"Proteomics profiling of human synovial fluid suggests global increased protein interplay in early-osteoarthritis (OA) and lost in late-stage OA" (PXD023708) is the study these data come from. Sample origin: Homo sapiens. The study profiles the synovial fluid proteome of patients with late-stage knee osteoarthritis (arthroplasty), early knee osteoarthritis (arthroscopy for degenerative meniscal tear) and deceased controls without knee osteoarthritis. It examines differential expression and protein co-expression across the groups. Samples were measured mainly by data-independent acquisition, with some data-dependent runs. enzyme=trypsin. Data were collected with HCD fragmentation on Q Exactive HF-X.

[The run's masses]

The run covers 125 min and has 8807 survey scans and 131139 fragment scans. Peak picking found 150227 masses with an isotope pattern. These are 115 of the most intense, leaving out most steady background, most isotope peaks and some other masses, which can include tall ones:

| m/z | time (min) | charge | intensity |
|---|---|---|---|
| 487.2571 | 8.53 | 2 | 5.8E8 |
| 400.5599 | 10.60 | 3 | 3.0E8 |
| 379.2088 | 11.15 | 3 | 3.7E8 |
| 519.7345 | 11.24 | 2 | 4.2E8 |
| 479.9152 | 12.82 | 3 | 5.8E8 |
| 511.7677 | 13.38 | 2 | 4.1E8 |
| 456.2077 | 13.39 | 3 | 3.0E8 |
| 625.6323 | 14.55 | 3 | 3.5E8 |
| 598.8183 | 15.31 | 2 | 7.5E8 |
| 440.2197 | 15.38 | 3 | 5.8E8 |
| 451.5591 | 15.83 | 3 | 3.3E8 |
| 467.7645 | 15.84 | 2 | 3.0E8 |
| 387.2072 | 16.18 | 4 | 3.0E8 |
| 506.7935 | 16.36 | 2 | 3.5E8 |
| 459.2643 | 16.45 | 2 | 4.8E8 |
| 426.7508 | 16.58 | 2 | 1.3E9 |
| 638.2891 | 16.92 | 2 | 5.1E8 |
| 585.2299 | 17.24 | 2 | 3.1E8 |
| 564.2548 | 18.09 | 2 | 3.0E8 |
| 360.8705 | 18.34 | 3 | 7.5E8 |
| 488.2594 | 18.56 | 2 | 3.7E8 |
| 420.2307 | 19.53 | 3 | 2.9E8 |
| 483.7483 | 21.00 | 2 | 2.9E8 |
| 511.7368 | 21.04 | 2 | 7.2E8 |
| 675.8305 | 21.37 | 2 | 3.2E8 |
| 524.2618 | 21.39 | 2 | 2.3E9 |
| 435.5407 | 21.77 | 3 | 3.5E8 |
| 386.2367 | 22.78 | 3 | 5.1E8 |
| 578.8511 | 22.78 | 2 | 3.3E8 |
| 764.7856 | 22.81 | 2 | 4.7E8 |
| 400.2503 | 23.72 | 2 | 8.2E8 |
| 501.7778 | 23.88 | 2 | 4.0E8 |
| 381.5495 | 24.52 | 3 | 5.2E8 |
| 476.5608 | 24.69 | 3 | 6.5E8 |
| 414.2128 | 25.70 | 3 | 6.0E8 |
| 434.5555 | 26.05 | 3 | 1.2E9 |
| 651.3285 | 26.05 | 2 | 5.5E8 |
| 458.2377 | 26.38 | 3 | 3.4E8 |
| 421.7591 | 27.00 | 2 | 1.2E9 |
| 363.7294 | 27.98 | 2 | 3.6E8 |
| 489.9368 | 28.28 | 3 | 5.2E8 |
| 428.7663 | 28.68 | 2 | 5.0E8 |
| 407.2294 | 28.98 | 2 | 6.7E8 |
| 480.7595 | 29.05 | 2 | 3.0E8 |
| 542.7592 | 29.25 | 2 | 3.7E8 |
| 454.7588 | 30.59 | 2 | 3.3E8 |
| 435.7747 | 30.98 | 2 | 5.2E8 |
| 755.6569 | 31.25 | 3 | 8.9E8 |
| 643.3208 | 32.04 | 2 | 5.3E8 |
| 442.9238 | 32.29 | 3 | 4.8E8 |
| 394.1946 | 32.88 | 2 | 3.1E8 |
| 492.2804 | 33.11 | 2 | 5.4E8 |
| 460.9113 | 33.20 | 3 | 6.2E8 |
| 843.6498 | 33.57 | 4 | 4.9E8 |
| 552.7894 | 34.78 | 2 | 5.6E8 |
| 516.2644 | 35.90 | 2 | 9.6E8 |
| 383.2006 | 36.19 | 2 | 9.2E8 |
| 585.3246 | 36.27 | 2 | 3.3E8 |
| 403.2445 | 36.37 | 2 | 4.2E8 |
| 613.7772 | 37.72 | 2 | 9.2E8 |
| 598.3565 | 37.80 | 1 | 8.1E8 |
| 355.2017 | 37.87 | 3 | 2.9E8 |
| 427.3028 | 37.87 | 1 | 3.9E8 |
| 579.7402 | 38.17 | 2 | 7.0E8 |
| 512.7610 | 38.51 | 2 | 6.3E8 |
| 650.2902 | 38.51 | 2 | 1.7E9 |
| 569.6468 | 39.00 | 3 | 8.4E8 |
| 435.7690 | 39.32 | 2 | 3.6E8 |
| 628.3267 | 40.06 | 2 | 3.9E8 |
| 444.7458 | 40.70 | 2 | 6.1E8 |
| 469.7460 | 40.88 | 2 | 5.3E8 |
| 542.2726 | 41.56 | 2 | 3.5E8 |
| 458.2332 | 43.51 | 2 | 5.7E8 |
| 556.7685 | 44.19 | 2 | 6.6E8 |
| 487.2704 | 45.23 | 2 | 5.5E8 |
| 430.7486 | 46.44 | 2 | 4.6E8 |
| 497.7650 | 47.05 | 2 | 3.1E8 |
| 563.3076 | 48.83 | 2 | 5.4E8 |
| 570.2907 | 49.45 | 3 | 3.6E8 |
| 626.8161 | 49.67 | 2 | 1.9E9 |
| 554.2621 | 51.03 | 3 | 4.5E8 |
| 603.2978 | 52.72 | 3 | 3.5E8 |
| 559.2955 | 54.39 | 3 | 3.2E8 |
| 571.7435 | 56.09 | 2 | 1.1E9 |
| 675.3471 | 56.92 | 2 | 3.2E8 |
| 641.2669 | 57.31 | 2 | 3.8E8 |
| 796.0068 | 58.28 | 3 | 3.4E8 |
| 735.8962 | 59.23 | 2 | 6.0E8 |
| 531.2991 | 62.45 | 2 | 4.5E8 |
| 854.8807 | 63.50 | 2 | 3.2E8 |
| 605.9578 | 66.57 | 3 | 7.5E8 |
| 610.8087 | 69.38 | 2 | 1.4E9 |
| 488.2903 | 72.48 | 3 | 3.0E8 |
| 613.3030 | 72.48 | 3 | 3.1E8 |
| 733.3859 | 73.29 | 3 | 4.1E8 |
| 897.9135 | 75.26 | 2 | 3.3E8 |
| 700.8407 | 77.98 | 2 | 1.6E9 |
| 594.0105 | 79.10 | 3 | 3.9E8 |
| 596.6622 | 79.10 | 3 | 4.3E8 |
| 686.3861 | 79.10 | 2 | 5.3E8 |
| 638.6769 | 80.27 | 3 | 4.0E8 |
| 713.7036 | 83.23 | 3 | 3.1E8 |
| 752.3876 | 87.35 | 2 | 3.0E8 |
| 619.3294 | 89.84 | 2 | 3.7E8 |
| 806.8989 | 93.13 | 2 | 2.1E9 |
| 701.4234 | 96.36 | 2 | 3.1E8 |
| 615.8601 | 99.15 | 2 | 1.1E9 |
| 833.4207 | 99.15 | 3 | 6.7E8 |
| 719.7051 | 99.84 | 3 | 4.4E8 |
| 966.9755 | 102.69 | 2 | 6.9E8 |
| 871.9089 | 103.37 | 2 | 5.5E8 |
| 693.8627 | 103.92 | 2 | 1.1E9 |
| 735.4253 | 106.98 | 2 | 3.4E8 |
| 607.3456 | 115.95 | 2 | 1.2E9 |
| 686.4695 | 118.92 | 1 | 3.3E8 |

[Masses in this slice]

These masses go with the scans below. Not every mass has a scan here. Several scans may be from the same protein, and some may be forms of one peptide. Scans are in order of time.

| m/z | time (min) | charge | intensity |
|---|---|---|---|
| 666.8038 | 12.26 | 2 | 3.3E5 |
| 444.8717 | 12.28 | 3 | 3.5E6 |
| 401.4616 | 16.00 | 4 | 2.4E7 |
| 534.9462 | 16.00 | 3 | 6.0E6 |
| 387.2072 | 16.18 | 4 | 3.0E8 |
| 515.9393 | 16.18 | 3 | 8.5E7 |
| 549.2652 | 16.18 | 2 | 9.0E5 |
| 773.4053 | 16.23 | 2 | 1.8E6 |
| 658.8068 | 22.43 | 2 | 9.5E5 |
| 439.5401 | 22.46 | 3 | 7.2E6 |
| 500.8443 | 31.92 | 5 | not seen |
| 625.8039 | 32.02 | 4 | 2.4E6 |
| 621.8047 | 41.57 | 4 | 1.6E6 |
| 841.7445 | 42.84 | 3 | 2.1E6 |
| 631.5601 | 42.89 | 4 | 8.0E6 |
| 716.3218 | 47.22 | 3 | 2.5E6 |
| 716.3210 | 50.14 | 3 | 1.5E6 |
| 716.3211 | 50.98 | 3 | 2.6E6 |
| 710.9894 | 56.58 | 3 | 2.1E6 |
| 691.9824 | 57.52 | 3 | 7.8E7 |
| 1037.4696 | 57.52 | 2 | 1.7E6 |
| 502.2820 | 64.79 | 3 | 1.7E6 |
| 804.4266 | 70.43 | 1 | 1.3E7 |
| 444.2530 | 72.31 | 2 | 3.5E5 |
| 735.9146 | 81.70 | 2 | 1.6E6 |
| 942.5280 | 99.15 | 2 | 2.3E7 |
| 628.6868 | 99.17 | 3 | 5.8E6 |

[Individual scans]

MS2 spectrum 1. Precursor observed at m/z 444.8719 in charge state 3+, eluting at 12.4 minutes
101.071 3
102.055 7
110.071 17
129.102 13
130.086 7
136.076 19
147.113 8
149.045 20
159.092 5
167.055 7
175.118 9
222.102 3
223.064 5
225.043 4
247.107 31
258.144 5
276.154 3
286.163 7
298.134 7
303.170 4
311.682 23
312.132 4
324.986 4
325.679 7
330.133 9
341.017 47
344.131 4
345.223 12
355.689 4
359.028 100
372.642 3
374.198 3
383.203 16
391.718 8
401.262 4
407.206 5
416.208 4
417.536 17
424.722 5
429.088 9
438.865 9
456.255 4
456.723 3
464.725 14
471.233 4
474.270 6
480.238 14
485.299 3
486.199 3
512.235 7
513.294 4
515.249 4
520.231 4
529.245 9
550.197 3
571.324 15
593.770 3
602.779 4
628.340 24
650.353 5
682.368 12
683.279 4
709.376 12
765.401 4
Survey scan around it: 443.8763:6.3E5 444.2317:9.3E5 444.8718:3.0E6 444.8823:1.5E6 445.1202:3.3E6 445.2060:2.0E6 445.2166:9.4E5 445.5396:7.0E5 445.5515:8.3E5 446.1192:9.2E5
Rank 1: QYEM[Oxidation]HGPEGLR - confident, 99%
Protein: Alpha-2-macroglobulin (A2M, P01023)
Peaks accounted for: 175.118: y1; 345.223: y3; 474.270: y4; 571.324: y5; 286.163: y5++; 628.340: y6; 765.401: y7; 383.203: y7++; 456.723: y8++; 602.779: y10++; 456.255: y4-H2O; 374.198: y7-H2O++; 424.722: y8-CH4SO++; 512.235: y9-H2O++; 593.770: y10-H2O++; 550.197: b4-H2O; 344.131: b5-H2O++; 372.642: b6-H2O++; 101.071: a1; 438.865: precursor-H2O+++; 102.055: immonium E; 110.071: immonium H; 136.076: immonium Y

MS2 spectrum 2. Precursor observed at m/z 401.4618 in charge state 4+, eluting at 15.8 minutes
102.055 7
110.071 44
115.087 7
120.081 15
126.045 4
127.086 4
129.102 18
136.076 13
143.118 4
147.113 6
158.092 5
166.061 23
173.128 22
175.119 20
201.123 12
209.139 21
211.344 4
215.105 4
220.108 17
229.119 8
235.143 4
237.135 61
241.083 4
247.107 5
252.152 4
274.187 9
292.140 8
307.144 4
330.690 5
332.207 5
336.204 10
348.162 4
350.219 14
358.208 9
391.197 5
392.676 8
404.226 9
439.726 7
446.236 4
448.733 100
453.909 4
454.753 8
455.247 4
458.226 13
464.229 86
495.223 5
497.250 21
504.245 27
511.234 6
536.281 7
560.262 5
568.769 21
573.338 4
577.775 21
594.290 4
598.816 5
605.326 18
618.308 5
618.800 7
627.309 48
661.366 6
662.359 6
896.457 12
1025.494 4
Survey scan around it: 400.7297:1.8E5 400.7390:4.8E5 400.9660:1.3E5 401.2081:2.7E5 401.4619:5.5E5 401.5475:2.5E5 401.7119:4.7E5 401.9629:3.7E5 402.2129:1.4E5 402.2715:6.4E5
Rank 1: LVHVEEPH[Carbamidomethyl]TETVR - leaning, 75%
Protein: Alpha-2-macroglobulin (A2M, P01023), if the peptide is right
Peaks accounted for: 175.119: y1; 274.187: y2; 605.326: y5; 896.457: y7; 448.733: y7++; 1025.494: y8; 577.775: y9++; 627.309: y10++; 464.229: y11+++; 497.250: y12+++; 350.219: b3; 158.092: y1-NH3; 358.208: y3-NH3; 391.197: y6-H2O++; 439.726: y7-H2O++; 504.245: y8-H2O++; 568.769: y9-H2O++; 618.308: y10-H2O++; 618.800: y10-NH3++; 332.207: b3-H2O; 173.128: internal-TV-CO; 201.123: internal-TV; 209.139: internal-VH-CO; 229.119: internal-VE; 237.135: internal-VH; 292.140: internal-PH[Carbamidomethyl]; 336.204: internal-VHV; 495.223: internal-HVEE; 102.055: immonium E; 110.071: immonium H

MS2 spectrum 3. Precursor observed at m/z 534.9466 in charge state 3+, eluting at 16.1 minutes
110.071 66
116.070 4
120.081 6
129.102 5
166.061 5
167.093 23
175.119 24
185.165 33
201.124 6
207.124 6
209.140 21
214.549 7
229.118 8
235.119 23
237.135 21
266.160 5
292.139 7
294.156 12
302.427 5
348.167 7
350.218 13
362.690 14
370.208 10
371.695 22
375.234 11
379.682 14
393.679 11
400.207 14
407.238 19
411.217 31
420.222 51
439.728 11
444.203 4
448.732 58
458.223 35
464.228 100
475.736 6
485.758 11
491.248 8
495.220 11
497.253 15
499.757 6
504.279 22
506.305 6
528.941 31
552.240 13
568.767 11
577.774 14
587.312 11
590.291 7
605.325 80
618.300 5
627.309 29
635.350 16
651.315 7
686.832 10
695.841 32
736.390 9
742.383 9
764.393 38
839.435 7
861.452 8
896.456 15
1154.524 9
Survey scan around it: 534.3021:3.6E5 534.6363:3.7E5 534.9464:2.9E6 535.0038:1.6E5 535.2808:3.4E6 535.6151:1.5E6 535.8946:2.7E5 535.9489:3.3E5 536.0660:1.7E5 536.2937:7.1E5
Rank 1: LVHVE[Carbamidomethyl]EPHTETVR - leaning, 65%
Protein: Alpha-2-macroglobulin (A2M, P01023), if the peptide is right
Peaks accounted for: 175.119: y1; 375.234: y3; 504.279: y4; 605.325: y5; 742.383: y6; 371.695: y6++; 839.435: y7; 420.222: y7++; 577.774: y9++; 627.309: y10++; 695.841: y11++; 464.228: y11+++; 497.253: y12+++; 350.218: b3; 635.350: b5; 764.393: b6; 861.452: b7; 499.757: b8++; 587.312: y5-H2O; 362.690: y6-H2O++; 411.217: y7-H2O++; 475.736: y8-H2O++; 568.767: y9-H2O++; 618.300: y10-H2O++; 686.832: y11-H2O++; 185.165: a2; 528.941: precursor-H2O+++; 201.124: internal-TV; 207.124: internal-PH-CO; 209.140: internal-VH-CO; 235.119: internal-PH; 237.135: internal-VH; 552.240: internal-HVE[Carbamidomethyl]E; 110.071: immonium H

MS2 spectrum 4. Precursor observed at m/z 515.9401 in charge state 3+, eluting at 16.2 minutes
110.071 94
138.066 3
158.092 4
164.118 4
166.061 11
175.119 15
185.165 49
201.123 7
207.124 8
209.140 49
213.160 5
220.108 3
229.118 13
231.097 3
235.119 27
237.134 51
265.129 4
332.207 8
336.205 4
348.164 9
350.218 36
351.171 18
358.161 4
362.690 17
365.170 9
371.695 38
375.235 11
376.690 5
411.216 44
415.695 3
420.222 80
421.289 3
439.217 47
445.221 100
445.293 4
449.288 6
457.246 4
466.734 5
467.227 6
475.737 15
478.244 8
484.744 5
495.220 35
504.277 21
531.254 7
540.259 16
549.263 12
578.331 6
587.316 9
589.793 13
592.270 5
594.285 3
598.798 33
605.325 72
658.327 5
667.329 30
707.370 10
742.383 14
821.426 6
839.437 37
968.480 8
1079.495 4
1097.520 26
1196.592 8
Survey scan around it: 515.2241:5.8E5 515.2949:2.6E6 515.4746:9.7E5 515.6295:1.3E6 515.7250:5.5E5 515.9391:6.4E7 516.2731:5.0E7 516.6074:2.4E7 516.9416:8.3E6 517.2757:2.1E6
Rank 1: LVHVEEPHTETVR - confident, 99%
Protein: Alpha-2-macroglobulin (A2M, P01023)
Peaks accounted for: 175.119: y1; 375.235: y3; 504.277: y4; 605.325: y5; 742.383: y6; 371.695: y6++; 839.437: y7; 420.222: y7++; 968.480: y8; 484.744: y8++; 1097.520: y9; 549.263: y9++; 1196.592: y10; 598.798: y10++; 667.329: y11++; 445.221: y11+++; 478.244: y12+++; 213.160: b2; 350.218: b3; 449.288: b4; 578.331: b5; 707.370: b6; 158.092: y1-NH3; 587.316: y5-H2O; 362.690: y6-H2O++; 821.426: y7-H2O; 411.216: y7-H2O++; 475.737: y8-H2O++; 540.259: y9-H2O++; 589.793: y10-H2O++; 658.327: y11-H2O++; 332.207: b3-H2O; 185.165: a2; 421.289: a4; 201.123: internal-TV; 207.124: internal-PH-CO; 209.140: internal-VH-CO; 229.118: internal-VE; 231.097: internal-TE; 235.119: internal-PH; 237.134: internal-VH; 336.205: internal-VHV; 358.161: internal-VEE; 495.220: internal-HVEE; 110.071: immonium H

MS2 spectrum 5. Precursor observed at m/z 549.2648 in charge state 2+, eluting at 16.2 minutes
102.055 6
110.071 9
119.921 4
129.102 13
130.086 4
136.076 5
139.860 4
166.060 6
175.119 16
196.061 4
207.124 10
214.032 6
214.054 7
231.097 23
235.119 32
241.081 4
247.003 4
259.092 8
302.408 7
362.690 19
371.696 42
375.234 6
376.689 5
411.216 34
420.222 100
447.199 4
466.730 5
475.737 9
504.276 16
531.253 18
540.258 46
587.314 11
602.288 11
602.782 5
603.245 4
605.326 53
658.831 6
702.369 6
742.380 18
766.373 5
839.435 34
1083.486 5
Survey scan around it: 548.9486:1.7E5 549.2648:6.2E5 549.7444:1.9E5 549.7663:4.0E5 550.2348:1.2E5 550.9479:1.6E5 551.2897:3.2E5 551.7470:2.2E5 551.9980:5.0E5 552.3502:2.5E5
Compared with scan 4, this peptide measures about 448.28 Da lighter. The two peak together, so the shorter may have broken off the longer in the ion source. Shared peaks include scan 4's y1, y3, y4, y5, y6, y6++, y7 and y7++. Shifted by that mass: that scan's b6 to 259.092 (b2 here).
Rank 1: EEPHTETVR - confident, 99%
Protein: Alpha-2-macroglobulin (A2M, P01023)
Peaks accounted for: 175.119: y1; 375.234: y3; 504.276: y4; 605.326: y5; 742.380: y6; 371.696: y6++; 839.435: y7; 420.222: y7++; 259.092: b2; 587.314: y5-H2O; 362.690: y6-H2O++; 411.216: y7-H2O++; 475.737: y8-H2O++; 241.081: b2-H2O; 102.055: a1; 231.097: a2; 540.258: precursor-H2O++; 207.124: internal-PH-CO; 235.119: internal-PH; 110.071: immonium H

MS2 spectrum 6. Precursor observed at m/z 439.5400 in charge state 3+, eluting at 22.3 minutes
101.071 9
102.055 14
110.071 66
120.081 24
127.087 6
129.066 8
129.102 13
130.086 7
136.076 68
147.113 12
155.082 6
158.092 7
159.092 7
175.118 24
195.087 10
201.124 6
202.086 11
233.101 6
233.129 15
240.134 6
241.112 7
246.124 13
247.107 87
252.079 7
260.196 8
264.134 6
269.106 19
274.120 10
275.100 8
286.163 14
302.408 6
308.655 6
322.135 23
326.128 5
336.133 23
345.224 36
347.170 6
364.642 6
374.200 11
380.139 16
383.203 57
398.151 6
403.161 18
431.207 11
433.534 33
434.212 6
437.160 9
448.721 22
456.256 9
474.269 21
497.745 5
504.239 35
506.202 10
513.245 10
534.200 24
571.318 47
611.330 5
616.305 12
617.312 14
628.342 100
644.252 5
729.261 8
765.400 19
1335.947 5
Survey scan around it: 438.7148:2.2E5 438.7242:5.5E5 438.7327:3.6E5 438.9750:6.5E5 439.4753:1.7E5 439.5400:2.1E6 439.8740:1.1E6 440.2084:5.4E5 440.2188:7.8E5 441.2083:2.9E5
Against scan 1, the neutral mass is about 16.00 Da lighter. Shared peaks include that scan's y1, y3, y4, y5, y5++, y6, y7 and y7++. Shifted by that mass, divided by the ion's charge: that scan's y8++ to 448.721.
Rank 1: QYEMHGPEGLR - confident, 99%
Protein: Alpha-2-macroglobulin (A2M, P01023)
Peaks accounted for: 175.118: y1; 345.224: y3; 474.269: y4; 571.318: y5; 286.163: y5++; 628.342: y6; 765.400: y7; 383.203: y7++; 448.721: y8++; 513.245: y9++; 158.092: y1-NH3; 456.256: y4-H2O; 374.200: y7-H2O++; 504.239: y9-H2O++; 274.120: b2-H2O; 275.100: b2-NH3; 403.161: b3-H2O; 534.200: b4-H2O; 336.133: b5-H2O++; 729.261: b6-NH3; 364.642: b6-H2O++; 506.202: b9-H2O++; 101.071: a1; 264.134: a2; 433.534: precursor-H2O+++; 127.087: internal-GP-CO; 155.082: internal-GP; 195.087: internal-HG; 241.112: internal-MH-CO; 269.106: internal-MH; 326.128: internal-MHG; 380.139: internal-EMH-H2O; 398.151: internal-EMH; 102.055: immonium E; 110.071: immonium H; 136.076: immonium Y

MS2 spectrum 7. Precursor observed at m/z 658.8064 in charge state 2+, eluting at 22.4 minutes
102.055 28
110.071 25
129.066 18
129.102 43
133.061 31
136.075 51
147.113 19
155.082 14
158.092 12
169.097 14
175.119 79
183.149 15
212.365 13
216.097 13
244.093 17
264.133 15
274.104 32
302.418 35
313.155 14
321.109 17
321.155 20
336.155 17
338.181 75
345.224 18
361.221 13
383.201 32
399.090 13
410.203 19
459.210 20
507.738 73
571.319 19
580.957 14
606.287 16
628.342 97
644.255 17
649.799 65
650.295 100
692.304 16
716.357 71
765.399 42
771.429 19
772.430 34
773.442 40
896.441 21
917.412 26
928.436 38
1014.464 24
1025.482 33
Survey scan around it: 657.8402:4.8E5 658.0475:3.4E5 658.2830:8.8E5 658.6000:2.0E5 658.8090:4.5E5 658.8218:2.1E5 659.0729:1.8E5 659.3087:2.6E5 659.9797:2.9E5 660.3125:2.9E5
The same neutral mass as scan 6, in a different charge state and at about the same time. The peaks in common include that scan's y1, y3, y5, y6, y7 and y7++.
Rank 1: QYEMHGPEGLR - confident, 99%
Protein: Alpha-2-macroglobulin (A2M, P01023)
Peaks accounted for: 175.119: y1; 345.224: y3; 571.319: y5; 628.342: y6; 765.399: y7; 383.201: y7++; 896.441: y8; 1025.482: y9; 158.092: y1-NH3; 264.133: a2; 649.799: precursor-H2O++; 650.295: precursor-NH3++; 155.082: internal-GP; 102.055: immonium E; 110.071: immonium H; 136.075: immonium Y

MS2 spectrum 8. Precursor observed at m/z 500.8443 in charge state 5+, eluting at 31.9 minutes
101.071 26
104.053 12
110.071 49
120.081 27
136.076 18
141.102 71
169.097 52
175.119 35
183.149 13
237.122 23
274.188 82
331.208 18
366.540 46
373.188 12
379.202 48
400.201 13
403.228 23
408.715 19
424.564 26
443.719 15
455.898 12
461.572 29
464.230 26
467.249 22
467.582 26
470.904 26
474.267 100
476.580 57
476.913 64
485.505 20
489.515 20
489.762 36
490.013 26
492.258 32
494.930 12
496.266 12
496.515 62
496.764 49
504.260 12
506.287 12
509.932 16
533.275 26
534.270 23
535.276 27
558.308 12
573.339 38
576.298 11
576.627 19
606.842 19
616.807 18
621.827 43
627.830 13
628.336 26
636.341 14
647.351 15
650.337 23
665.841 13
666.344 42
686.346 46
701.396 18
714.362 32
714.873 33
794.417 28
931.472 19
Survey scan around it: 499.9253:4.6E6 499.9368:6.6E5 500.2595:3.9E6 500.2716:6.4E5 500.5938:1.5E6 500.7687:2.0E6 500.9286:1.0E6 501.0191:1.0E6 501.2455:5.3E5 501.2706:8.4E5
Rank 1: unassigned

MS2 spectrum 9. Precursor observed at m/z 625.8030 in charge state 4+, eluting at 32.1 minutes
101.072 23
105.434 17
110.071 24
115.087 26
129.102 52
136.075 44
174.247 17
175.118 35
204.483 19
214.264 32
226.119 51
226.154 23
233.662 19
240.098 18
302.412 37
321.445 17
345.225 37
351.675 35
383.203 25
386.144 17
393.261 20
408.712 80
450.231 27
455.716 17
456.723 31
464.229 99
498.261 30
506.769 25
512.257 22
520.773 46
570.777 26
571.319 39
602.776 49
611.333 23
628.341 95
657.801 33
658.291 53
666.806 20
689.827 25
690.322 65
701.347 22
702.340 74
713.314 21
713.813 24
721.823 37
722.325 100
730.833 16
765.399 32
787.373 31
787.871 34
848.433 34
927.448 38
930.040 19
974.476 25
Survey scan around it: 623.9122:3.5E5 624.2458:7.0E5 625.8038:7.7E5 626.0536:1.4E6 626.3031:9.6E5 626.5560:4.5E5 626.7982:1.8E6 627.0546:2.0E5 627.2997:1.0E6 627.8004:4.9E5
Against scan 1, the neutral mass is about 1167.59 Da heavier. Recurring here: scan 1's y1, y3, y5, y6, y7, y7++, y8++ and y10++.
Rank 1: KPK[Carbamidomethyl]MC[Carbamidomethyl]PQLQQYEM[Oxidation]HGPEGLR - leaning, 65%
Protein: Alpha-2-macroglobulin (A2M, P01023), if the peptide is right
Peaks accounted for: 175.118: y1; 345.225: y3; 571.319: y5; 628.341: y6; 765.399: y7; 383.203: y7++; 456.723: y8++; 602.776: y10++; 666.806: y11++; 730.833: y12++; 787.373: y13++; 226.154: b2; 702.340: b5; 351.675: b5++; 927.448: b7; 464.229: b7++; 520.773: b8++; 848.433: y8-CH4SO; 570.777: y10-CH4SO++; 657.801: y11-H2O++; 658.291: y11-NH3++; 721.823: y12-H2O++; 722.325: y12-NH3++; 393.261: b3-H2O; 455.716: b7-NH3++; 512.257: b8-NH3++; 226.119: internal-PQ; 101.072: immonium Q; 110.071: immonium H; 136.075: immonium Y; 787.871: y13++ M+1

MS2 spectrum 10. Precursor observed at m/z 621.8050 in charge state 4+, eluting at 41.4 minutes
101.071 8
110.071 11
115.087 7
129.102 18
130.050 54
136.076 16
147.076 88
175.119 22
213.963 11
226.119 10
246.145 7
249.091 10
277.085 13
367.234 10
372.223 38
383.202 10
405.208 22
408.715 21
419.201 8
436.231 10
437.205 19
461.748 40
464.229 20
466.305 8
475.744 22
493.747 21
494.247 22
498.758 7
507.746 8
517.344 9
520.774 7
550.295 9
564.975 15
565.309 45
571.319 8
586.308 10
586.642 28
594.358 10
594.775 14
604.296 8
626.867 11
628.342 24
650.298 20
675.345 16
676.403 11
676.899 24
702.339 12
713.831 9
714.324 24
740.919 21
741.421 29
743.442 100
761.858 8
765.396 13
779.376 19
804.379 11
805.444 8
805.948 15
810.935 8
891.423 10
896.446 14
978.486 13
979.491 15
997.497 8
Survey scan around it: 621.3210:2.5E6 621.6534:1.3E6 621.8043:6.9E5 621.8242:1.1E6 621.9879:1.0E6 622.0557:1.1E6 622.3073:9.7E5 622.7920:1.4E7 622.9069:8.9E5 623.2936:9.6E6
Rank 1: KPK[Carbamidomethyl]MC[Carbamidomethyl]PQLQQYEMHGPEGLR - doubtful, 35%
Protein: Alpha-2-macroglobulin (A2M, P01023), if the peptide is right
Peaks accounted for: 175.119: y1; 571.319: y5; 628.342: y6; 765.396: y7; 383.202: y7++; 896.446: y8; 594.775: y10++; 779.376: y13++; 702.339: b5; 464.229: b7++; 520.774: b8++; 650.298: y11-NH3++; 713.831: y12-H2O++; 714.324: y12-NH3++; 101.071: immonium Q; 110.071: immonium H; 136.076: immonium Y

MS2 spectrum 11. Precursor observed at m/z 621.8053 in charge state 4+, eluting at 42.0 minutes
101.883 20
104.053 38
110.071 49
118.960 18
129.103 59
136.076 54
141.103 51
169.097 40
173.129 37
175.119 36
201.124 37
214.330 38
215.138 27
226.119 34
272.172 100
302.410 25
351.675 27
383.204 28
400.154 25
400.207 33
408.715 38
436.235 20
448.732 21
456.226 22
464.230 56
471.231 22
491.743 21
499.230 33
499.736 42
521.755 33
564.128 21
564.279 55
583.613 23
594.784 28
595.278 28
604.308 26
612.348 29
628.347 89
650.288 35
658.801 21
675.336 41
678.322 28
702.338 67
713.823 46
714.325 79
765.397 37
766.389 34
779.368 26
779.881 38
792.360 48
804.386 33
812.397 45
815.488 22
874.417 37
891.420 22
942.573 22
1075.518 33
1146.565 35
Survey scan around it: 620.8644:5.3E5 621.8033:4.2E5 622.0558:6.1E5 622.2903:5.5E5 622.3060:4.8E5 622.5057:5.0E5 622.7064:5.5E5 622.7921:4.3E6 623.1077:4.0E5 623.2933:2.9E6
Rank 1: KPK[Carbamidomethyl]MC[Carbamidomethyl]PQLQQYEMHGPEGLR - doubtful, 35%
Protein: Alpha-2-macroglobulin (A2M, P01023), if the peptide is right
Peaks accounted for: 175.119: y1; 628.347: y6; 765.397: y7; 383.204: y7++; 448.732: y8++; 594.784: y10++; 658.801: y11++; 779.368: y13++; 702.338: b5; 351.675: b5++; 400.207: b6++; 464.230: b7++; 650.288: y11-NH3++; 713.823: y12-H2O++; 714.325: y12-NH3++; 499.230: internal-C[Carbamidomethyl]PQL; 104.053: immonium M; 110.071: immonium H; 136.076: immonium Y

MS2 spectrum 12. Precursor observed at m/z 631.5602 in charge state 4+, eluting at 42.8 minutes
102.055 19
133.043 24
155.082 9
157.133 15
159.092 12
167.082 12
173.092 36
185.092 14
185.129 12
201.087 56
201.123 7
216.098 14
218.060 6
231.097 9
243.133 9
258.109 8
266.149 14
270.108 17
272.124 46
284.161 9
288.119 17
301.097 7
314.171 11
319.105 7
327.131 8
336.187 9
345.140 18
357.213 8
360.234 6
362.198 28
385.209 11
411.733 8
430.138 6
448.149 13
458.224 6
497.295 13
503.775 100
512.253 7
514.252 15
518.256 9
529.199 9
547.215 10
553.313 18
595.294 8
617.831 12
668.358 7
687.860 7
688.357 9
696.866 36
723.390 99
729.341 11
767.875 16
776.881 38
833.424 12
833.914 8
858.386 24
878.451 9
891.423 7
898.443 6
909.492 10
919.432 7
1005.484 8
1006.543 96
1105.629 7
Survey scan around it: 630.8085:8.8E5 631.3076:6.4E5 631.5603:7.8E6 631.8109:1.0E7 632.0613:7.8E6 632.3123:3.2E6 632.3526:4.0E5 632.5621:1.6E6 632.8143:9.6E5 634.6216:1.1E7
Rank 1: AEALESQELC[Carbamidomethyl]GTEVPSVPEHGRK - confident, 99%
Protein: Alpha-2-macroglobulin (A2M, P01023)
Peaks accounted for: 360.234: y3; 497.295: y4; 723.390: y6; 362.198: y6++; 411.733: y7++; 909.492: y8; 1006.543: y9; 503.775: y9++; 336.187: y9+++; 553.313: y10++; 617.831: y11++; 668.358: y12++; 696.866: y13++; 776.881: y14++; 518.256: y14+++; 833.424: y15++; 1005.484: y18++; 201.087: b2; 272.124: b3; 385.209: b4; 514.252: b5; 729.341: b7; 858.386: b8; 687.860: y13-H2O++; 688.357: y13-NH3++; 767.875: y14-H2O++; 173.092: a2; 357.213: a4; 157.133: internal-AL-CO; 167.082: internal-PS-H2O; 185.092: internal-PS; 185.129: internal-AL; 216.098: internal-SQ; 218.060: internal-C[Carbamidomethyl]G; 231.097: internal-TE; 243.133: internal-LE; 258.109: internal-QE; 266.149: internal-VPS-H2O; 270.108: internal-GTE-H2O; 284.161: internal-VPS; 288.119: internal-GTE; 301.097: internal-C[Carbamidomethyl]GT-H2O; 314.171: internal-EAL; 319.105: internal-C[Carbamidomethyl]GT; 327.131: internal-ESQ-H2O; 345.140: internal-ESQ; 448.149: internal-C[Carbamidomethyl]GTE; 458.224: internal-LESQ; 102.055: immonium E; 133.043: immonium C(cam)

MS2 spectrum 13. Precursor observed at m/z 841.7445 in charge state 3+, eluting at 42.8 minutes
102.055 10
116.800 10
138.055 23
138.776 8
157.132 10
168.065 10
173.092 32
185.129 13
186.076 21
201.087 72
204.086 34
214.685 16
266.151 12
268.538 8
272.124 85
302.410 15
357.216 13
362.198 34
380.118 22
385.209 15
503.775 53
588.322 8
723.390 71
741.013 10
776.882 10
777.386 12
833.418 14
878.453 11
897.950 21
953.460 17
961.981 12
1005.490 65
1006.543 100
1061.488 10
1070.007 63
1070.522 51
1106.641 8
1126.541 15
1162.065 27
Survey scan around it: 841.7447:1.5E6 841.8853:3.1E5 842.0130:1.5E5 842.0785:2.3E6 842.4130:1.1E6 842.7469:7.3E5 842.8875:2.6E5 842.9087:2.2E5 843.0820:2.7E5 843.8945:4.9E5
Same neutral mass as scan 12, in a different charge state and at about the same time. Recurring here: that scan's b4, y6, y6++, y9, y9++, y14++, y15++ and y18++.
Rank 1: AEALESQELC[Carbamidomethyl]GTEVPSVPEHGRK - fairly confident, 90%
Protein: Alpha-2-macroglobulin (A2M, P01023)
Peaks accounted for: 723.390: y6; 362.198: y6++; 1006.543: y9; 503.775: y9++; 776.882: y14++; 833.418: y15++; 897.950: y16++; 961.981: y17++; 1005.490: y18++; 1070.007: y19++; 1162.065: y21++; 201.087: b2; 272.124: b3; 385.209: b4; 1061.488: y19-NH3++; 953.460: b9-H2O; 173.092: a2; 357.216: a4; 157.132: internal-AL-CO; 185.129: internal-AL; 102.055: immonium E; 777.386: y14++ M+1

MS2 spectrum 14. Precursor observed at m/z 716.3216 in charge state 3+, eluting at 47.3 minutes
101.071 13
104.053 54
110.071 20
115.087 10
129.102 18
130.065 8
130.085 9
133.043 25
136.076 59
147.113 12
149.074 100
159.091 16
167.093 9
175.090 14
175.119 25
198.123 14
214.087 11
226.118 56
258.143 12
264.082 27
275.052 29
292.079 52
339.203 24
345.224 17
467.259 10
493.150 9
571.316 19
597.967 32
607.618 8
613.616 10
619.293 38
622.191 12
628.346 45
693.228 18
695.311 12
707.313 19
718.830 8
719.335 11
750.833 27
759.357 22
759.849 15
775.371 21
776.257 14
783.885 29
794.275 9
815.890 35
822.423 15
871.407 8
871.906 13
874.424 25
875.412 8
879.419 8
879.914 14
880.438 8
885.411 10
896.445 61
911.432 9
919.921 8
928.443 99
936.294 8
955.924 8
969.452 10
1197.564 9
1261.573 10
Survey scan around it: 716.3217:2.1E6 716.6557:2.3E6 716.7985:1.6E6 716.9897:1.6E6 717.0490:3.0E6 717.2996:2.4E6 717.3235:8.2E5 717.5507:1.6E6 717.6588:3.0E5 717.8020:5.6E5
Against scan 1, this peptide measures about 814.35 Da heavier. Shared peaks include scan 1's y1, y3, y5 and y6.
Rank 1: MC[Carbamidomethyl]PQLQQYEM[Oxidation]H[Carbamidomethyl]GPEGLR - fairly confident, 90%
Protein: Alpha-2-macroglobulin (A2M, P01023)
Peaks accounted for: 175.119: y1; 345.224: y3; 571.316: y5; 628.346: y6; 822.423: y7; 969.452: y8; 1261.573: y10; 695.311: y11++; 759.357: y12++; 815.890: y13++; 879.914: y14++; 928.443: y15++; 619.293: y15+++; 292.079: b2; 1197.564: y10-CH4SO; 750.833: y12-NH3++; 783.885: y13-CH4SO++; 871.407: y14-NH3++; 896.445: y15-CH4SO++; 919.921: y15-NH3++; 264.082: a2; 198.123: internal-PQ-CO; 226.118: internal-PQ; 339.203: internal-PQL; 467.259: internal-PQLQ; 101.071: immonium Q; 104.053: immonium M; 110.071: immonium H; 133.043: immonium C(cam); 136.076: immonium Y; 871.906: y14-NH3++ M+1

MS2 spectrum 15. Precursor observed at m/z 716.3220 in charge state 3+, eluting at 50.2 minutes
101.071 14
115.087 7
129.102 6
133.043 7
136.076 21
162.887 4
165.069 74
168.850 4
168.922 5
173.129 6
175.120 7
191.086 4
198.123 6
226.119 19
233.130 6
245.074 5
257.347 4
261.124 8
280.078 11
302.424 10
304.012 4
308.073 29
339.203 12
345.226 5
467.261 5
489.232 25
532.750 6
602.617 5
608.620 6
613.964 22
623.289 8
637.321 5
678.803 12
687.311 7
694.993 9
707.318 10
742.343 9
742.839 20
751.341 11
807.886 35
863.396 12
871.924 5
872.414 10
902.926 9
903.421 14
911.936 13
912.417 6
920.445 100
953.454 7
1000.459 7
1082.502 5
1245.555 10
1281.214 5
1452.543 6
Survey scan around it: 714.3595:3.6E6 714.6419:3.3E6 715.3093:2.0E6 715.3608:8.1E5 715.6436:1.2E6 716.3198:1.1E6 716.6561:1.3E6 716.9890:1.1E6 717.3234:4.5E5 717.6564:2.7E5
Rank 1: M[Oxidation]C[Carbamidomethyl]PQLQQYEMH[Carbamidomethyl]GPEGLR - tentative, 55% or M[Oxidation]C[Carbamidomethyl]PQLQQYEMHGPE[Carbamidomethyl]GLR - doubtful, 10% or M[Oxidation]C[Carbamidomethyl]PQLQQYEM[Carbamidomethyl]HGPEGLR - doubtful, 10%
The site of the modification is ambiguous.
Protein: Alpha-2-macroglobulin (A2M, P01023), if the peptide is right
Peaks accounted for (first sequence): 175.120: y1; 345.226: y3; 953.454: y8; 1082.502: y9; 1245.555: y10; 623.289: y10++; 687.311: y11++; 751.341: y12++; 807.886: y13++; 871.924: y14++; 920.445: y15++; 613.964: y15+++; 1000.459: y16++; 308.073: b2; 532.750: y9-H2O++; 678.803: y11-NH3++; 742.343: y12-H2O++; 742.839: y12-NH3++; 863.396: y14-NH3++; 911.936: y15-NH3++; 280.078: a2; 198.123: internal-PQ-CO; 226.119: internal-PQ; 339.203: internal-PQL; 467.261: internal-PQLQ; 101.071: immonium Q; 133.043: immonium C(cam); 136.076: immonium Y

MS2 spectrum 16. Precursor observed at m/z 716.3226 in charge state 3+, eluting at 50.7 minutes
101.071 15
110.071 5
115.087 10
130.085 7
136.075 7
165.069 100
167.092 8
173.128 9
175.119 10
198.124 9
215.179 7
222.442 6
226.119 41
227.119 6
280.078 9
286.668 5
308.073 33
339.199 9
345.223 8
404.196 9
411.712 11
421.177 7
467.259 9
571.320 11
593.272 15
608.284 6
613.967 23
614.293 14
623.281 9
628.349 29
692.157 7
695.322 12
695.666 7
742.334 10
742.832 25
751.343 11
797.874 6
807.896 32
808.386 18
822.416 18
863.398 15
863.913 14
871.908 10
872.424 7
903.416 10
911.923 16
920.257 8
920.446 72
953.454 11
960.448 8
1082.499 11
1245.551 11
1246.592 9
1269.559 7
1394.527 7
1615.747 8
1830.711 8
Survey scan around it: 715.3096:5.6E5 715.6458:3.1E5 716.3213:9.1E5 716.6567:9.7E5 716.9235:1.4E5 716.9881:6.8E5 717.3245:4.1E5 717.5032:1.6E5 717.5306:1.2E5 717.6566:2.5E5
Same precursor as scan 14, but 3 min later. A modification may sit on another residue here, which would move the fragments between the two sites. Shared peaks include scan 14's y1, y3, y5, y6 and y7.
Rank 1: M[Oxidation]C[Carbamidomethyl]PQLQQYEMH[Carbamidomethyl]GPEGLR - fairly confident, 90%
Protein: Alpha-2-macroglobulin (A2M, P01023)
Peaks accounted for: 175.119: y1; 345.223: y3; 571.320: y5; 628.349: y6; 822.416: y7; 411.712: y7++; 953.454: y8; 1082.499: y9; 1245.551: y10; 623.281: y10++; 751.343: y12++; 807.896: y13++; 871.908: y14++; 920.446: y15++; 613.967: y15+++; 308.073: b2; 614.293: y10-H2O++; 742.334: y12-H2O++; 742.832: y12-NH3++; 863.398: y14-NH3++; 911.923: y15-NH3++; 280.078: a2; 198.124: internal-PQ-CO; 226.119: internal-PQ; 339.199: internal-PQL; 467.259: internal-PQLQ; 101.071: immonium Q; 110.071: immonium H; 136.075: immonium Y; 227.119: internal-PQ M+1

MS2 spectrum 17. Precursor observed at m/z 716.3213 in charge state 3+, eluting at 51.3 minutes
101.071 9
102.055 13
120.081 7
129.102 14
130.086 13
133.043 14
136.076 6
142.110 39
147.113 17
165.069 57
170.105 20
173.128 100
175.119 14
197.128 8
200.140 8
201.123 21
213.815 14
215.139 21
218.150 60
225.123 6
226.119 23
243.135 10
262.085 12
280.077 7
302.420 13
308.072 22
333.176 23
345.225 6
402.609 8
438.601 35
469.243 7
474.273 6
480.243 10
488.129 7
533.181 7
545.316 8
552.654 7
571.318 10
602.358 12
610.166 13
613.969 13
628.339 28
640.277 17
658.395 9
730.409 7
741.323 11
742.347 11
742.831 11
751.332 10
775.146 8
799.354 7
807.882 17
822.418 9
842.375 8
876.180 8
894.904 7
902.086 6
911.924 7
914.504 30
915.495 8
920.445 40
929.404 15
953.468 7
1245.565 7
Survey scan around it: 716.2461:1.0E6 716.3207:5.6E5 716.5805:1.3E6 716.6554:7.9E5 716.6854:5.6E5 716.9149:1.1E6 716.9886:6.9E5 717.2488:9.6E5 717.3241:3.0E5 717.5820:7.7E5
Same precursor as scan 14, but 4 min later. A modification may sit on another residue here, which would move the fragments between the two sites. Shared peaks include that scan's y1, y3, y5, y6 and y7.
Rank 1: M[Oxidation]C[Carbamidomethyl]PQLQQYEMH[Carbamidomethyl]GPEGLR - leaning, 75%
Protein: Alpha-2-macroglobulin (A2M, P01023), if the peptide is right
Peaks accounted for: 175.119: y1; 345.225: y3; 474.273: y4; 571.318: y5; 628.339: y6; 822.418: y7; 953.468: y8; 1245.565: y10; 751.332: y12++; 807.882: y13++; 920.445: y15++; 308.072: b2; 533.181: b4; 742.347: y12-H2O++; 742.831: y12-NH3++; 911.924: y15-NH3++; 280.077: a2; 101.071: immonium Q; 102.055: immonium E; 133.043: immonium C(cam); 136.076: immonium Y

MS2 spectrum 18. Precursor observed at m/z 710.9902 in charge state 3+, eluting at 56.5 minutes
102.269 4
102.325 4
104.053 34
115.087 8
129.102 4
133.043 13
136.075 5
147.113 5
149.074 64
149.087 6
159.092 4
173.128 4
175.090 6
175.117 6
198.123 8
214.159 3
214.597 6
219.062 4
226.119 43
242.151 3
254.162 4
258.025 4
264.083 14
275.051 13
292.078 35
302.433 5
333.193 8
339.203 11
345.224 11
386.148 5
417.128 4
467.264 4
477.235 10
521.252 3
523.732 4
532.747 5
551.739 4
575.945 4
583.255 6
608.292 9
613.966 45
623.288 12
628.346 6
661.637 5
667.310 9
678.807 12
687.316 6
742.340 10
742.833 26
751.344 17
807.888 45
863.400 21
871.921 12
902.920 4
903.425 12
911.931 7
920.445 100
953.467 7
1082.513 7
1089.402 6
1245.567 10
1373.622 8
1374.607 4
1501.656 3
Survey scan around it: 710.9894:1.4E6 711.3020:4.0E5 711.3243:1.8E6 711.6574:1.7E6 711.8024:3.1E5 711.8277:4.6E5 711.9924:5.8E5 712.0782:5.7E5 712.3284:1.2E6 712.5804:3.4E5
Relative to scan 14, this peptide measures about 15.99 Da lighter. The peaks in common include scan 14's b2, y1, y3 and y6. Moved by the same mass, divided by the ion's charge: that scan's y8 to 953.467, y10 to 1245.567, y11++ to 687.316, y12++ to 751.344, y13++ to 807.888.
Rank 1: MC[Carbamidomethyl]PQLQQYEMH[Carbamidomethyl]GPEGLR - tentative, 50% or MC[Carbamidomethyl]PQLQQYEM[Carbamidomethyl]HGPEGLR - doubtful, 15% or MC[Carbamidomethyl]PQLQQYEMHGPE[Carbamidomethyl]GLR - doubtful, 5%
The site of the modification is ambiguous.
Protein: Alpha-2-macroglobulin (A2M, P01023), if the peptide is right
Peaks accounted for (first sequence): 175.117: y1; 345.224: y3; 628.346: y6; 953.467: y8; 477.235: y8++; 1082.513: y9; 1245.567: y10; 623.288: y10++; 1373.622: y11; 687.316: y11++; 751.344: y12++; 807.888: y13++; 871.921: y14++; 920.445: y15++; 613.966: y15+++; 667.310: y16+++; 292.078: b2; 532.747: y9-H2O++; 678.807: y11-NH3++; 742.340: y12-H2O++; 742.833: y12-NH3++; 863.400: y14-NH3++; 911.931: y15-NH3++; 264.083: a2; 198.123: internal-PQ-CO; 226.119: internal-PQ; 242.151: internal-QL; 339.203: internal-PQL; 386.148: internal-C[Carbamidomethyl]PQ; 467.264: internal-PQLQ; 104.053: immonium M; 133.043: immonium C(cam); 136.075: immonium Y

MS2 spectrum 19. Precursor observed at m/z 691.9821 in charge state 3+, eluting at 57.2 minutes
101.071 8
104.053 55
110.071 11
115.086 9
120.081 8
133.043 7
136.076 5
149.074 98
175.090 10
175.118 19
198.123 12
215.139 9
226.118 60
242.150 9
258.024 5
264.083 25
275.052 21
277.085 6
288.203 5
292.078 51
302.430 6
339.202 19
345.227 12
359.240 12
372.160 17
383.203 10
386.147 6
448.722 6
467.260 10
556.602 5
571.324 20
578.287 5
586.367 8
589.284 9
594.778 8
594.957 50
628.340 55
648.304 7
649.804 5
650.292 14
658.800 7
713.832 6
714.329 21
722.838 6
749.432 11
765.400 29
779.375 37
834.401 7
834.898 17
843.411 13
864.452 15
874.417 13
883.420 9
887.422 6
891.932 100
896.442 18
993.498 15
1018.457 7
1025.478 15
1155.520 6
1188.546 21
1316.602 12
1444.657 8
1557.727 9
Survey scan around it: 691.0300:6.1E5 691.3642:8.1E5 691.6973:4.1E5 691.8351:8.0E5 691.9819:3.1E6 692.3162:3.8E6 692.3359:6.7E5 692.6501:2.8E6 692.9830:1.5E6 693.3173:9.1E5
Compared with scan 14, the neutral mass is about 73.02 Da lighter. The peaks in common include that scan's b2, y1, y3, y5 and y6. Shifted by that mass, divided by the ion's charge: that scan's y8 to 896.442, y10 to 1188.546, y11++ to 658.800, y12++ to 722.838, y13++ to 779.375.
Rank 1: MC[Carbamidomethyl]PQLQQYEMHGPEGLR - confident, 99%
Protein: Alpha-2-macroglobulin (A2M, P01023)
Peaks accounted for: 175.118: y1; 288.203: y2; 345.227: y3; 571.324: y5; 628.340: y6; 765.400: y7; 383.203: y7++; 896.442: y8; 448.722: y8++; 1025.478: y9; 1188.546: y10; 594.778: y10++; 1316.602: y11; 658.800: y11++; 1444.657: y12; 722.838: y12++; 1557.727: y13; 779.375: y13++; 843.411: y14++; 891.932: y15++; 594.957: y15+++; 648.304: y16+++; 292.078: b2; 649.804: y11-H2O++; 650.292: y11-NH3++; 713.832: y12-H2O++; 714.329: y12-NH3++; 834.401: y14-H2O++; 834.898: y14-NH3++; 883.420: y15-NH3++; 264.083: a2; 198.123: internal-PQ-CO; 226.118: internal-PQ; 242.150: internal-QL; 339.202: internal-PQL; 386.147: internal-C[Carbamidomethyl]PQ; 467.260: internal-PQLQ; 101.071: immonium Q; 104.053: immonium M; 110.071: immonium H; 133.043: immonium C(cam); 136.076: immonium Y

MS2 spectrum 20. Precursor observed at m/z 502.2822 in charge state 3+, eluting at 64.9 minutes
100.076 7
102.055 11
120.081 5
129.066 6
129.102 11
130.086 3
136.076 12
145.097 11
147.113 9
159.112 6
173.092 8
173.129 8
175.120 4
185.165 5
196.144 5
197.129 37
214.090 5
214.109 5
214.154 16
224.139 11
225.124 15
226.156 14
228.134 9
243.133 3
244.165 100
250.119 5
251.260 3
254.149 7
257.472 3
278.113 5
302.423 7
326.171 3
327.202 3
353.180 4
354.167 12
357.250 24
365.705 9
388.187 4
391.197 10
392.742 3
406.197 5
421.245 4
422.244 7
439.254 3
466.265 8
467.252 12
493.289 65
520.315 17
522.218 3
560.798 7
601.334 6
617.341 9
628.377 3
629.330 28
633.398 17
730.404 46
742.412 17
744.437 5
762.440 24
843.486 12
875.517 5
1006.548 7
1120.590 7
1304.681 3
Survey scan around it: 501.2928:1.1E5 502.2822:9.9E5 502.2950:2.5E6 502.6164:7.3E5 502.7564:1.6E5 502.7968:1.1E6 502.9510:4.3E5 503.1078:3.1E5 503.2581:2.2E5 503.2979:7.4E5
Rank 1: ATVLNYLPK[Carbamidomethyl]C[Carbamidomethyl]IR - leaning, 70%
Protein: Alpha-2-macroglobulin (A2M, P01023) (or a close relative), if the peptide is right
Peaks accounted for: 175.120: y1; 730.404: y5; 365.705: y5++; 843.486: y6; 422.244: y6++; 1006.548: y7; 1120.590: y8; 560.798: y8++; 617.341: y9++; 173.092: b2; 254.149: b3-H2O; 145.097: a2; 244.165: a3; 327.202: internal-VLN; 391.197: internal-LNY; 136.076: immonium Y

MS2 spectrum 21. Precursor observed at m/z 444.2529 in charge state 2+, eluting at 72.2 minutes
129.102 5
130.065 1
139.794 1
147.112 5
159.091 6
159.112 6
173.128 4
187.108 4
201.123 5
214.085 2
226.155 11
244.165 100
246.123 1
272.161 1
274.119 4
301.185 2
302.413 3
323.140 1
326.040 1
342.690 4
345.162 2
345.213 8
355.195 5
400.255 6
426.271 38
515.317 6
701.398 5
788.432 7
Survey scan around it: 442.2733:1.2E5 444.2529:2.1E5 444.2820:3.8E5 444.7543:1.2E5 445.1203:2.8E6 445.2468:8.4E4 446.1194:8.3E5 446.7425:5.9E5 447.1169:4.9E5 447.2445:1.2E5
Rank 1: VSWAVTPK - confident, 99%
Protein: Alpha-2-macroglobulin (A2M, P01023)
Peaks accounted for: 147.112: y1; 244.165: y2; 345.213: y3; 515.317: y5; 701.398: y6; 788.432: y7; 187.108: b2; 129.102: y1-H2O; 226.155: y2-H2O; 426.271: y4-H2O; 342.690: y6-NH3++; 159.112: a2; 173.128: internal-VT-CO; 201.123: internal-VT; 246.123: internal-SW-CO; 272.161: internal-AVT; 274.119: internal-SW; 159.091: immonium W

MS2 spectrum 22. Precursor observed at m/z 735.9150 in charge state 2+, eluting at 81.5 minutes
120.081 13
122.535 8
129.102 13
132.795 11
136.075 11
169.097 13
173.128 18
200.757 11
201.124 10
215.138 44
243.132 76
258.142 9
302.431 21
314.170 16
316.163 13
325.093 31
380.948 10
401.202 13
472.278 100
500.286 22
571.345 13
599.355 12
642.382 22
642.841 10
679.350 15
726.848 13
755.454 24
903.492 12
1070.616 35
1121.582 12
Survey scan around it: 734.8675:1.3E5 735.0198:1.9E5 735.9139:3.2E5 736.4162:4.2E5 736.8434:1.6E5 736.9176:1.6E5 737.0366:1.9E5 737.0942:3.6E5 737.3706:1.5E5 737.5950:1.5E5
Rank 1: LEASPAFLAVPVEK - confident, 99%
Protein: Alpha-2-macroglobulin (A2M, P01023)
Peaks accounted for: 472.278: y4; 571.345: y5; 642.382: y6; 755.454: y7; 1070.616: y10; 243.132: b2; 314.170: b3; 401.202: b4; 129.102: y1-H2O; 258.142: y2-H2O; 215.138: a2; 169.097: internal-PA; 316.163: internal-PAF; 500.286: internal-PAFLA; 599.355: internal-PAFLAV; 120.081: immonium F

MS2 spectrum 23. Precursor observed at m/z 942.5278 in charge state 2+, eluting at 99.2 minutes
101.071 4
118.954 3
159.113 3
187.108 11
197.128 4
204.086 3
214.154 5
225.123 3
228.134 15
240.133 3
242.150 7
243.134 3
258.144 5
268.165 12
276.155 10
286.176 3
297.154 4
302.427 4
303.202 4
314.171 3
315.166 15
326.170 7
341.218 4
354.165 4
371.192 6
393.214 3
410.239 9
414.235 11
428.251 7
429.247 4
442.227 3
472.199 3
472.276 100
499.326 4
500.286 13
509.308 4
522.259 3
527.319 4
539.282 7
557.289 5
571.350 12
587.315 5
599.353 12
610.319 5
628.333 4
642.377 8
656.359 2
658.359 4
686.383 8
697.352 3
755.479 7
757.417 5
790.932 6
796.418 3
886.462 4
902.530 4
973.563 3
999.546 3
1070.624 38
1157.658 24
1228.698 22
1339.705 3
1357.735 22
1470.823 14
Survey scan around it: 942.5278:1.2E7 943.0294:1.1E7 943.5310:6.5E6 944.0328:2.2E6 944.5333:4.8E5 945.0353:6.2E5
Against scan 22, this peptide measures about 413.23 Da heavier. The peaks in common include scan 22's y4, y5, y6 and y10. Moved by the same mass: scan 22's b2 to 656.359 (b6 here).
Rank 1: VSVQLEASPAFLAVPVEK - confident, 99%
Protein: Alpha-2-macroglobulin (A2M, P01023)
Peaks accounted for: 276.155: y2; 472.276: y4; 571.350: y5; 642.377: y6; 902.530: y8; 973.563: y9; 1070.624: y10; 1157.658: y11; 1228.698: y12; 1357.735: y13; 1470.823: y14; 187.108: b2; 286.176: b3; 414.235: b4; 527.319: b5; 656.359: b6; 258.144: y2-H2O; 790.932: y15-H2O++; 268.165: b3-H2O; 509.308: b5-H2O; 796.418: b8-H2O; 159.113: a2; 499.326: a5; 197.128: internal-VP; 214.154: internal-QL-CO; 225.123: internal-LE-H2O; 228.134: internal-VQ; 242.150: internal-QL; 243.134: internal-LE; 297.154: internal-SVQ-H2O; 314.171: internal-LEA; 315.166: internal-SVQ; 326.170: internal-PVE; 341.218: internal-VQL; 371.192: internal-QLE; 428.251: internal-SVQL; 429.247: internal-PAFL; 442.227: internal-QLEA; 500.286: internal-PAFLA; 599.353: internal-PAFLAV; 101.071: immonium Q

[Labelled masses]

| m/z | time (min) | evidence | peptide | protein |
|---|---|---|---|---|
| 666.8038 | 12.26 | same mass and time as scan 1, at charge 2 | QYEM[Oxidation]HGPEGLR | A2M |
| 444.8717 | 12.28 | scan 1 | QYEM[Oxidation]HGPEGLR | A2M |
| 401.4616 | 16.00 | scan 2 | LVHVEEPH[Carbamidomethyl]TETVR (uncertain) | A2M, if the peptide is right |
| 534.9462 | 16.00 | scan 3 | LVHVE[Carbamidomethyl]EPHTETVR (uncertain) | A2M, if the peptide is right |
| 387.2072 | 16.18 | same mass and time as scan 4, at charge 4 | LVHVEEPHTETVR | A2M |
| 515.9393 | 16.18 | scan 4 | LVHVEEPHTETVR | A2M |
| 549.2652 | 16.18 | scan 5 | EEPHTETVR | A2M |
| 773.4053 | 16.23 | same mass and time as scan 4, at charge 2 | LVHVEEPHTETVR | A2M |
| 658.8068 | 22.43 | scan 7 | QYEMHGPEGLR | A2M |
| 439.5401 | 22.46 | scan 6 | QYEMHGPEGLR | A2M |
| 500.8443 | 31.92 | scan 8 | no label | - |
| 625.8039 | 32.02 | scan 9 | KPK[Carbamidomethyl]MC[Carbamidomethyl]PQLQQYEM[Oxidation]HGPEGLR (uncertain) | A2M, if the peptide is right |
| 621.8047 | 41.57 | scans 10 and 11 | KPK[Carbamidomethyl]MC[Carbamidomethyl]PQLQQYEMHGPEGLR (only a guess) | A2M, if the peptide is right |
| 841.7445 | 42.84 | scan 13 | AEALESQELC[Carbamidomethyl]GTEVPSVPEHGRK | A2M |
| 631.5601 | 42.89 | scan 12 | AEALESQELC[Carbamidomethyl]GTEVPSVPEHGRK | A2M |
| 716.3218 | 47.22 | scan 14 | MC[Carbamidomethyl]PQLQQYEM[Oxidation]H[Carbamidomethyl]GPEGLR | A2M |
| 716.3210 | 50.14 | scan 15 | M[Oxidation]C[Carbamidomethyl]PQLQQYEMH[Carbamidomethyl]GPEGLR (uncertain) | A2M, if the peptide is right |
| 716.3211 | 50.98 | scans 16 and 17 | M[Oxidation]C[Carbamidomethyl]PQLQQYEMH[Carbamidomethyl]GPEGLR | A2M |
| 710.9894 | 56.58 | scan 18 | MC[Carbamidomethyl]PQLQQYEMH[Carbamidomethyl]GPEGLR (uncertain) | A2M, if the peptide is right |
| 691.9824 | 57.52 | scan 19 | MC[Carbamidomethyl]PQLQQYEMHGPEGLR | A2M |
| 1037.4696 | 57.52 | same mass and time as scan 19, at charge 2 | MC[Carbamidomethyl]PQLQQYEMHGPEGLR | A2M |
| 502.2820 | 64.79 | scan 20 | ATVLNYLPK[Carbamidomethyl]C[Carbamidomethyl]IR (uncertain) | A2M (or a close relative), if the peptide is right |
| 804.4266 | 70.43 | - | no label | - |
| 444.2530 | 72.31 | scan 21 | VSWAVTPK | A2M |
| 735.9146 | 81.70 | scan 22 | LEASPAFLAVPVEK | A2M |
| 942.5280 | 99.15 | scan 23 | VSVQLEASPAFLAVPVEK | A2M |
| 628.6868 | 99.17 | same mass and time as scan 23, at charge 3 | VSVQLEASPAFLAVPVEK | A2M |

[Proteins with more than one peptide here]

- Scans 1, 4, 5, 6, 7, 12, 13, 14, 16, 19, 21, 22 and 23: 8 peptides of Alpha-2-macroglobulin (A2M, P01023). These scans cover residues 688-704, 720-732, 824-841, 856-863 and 874-896 of its 1474 residues. Scans 2, 3, 9, 10, 11, 15, 17, 18 and 20 may belong here too.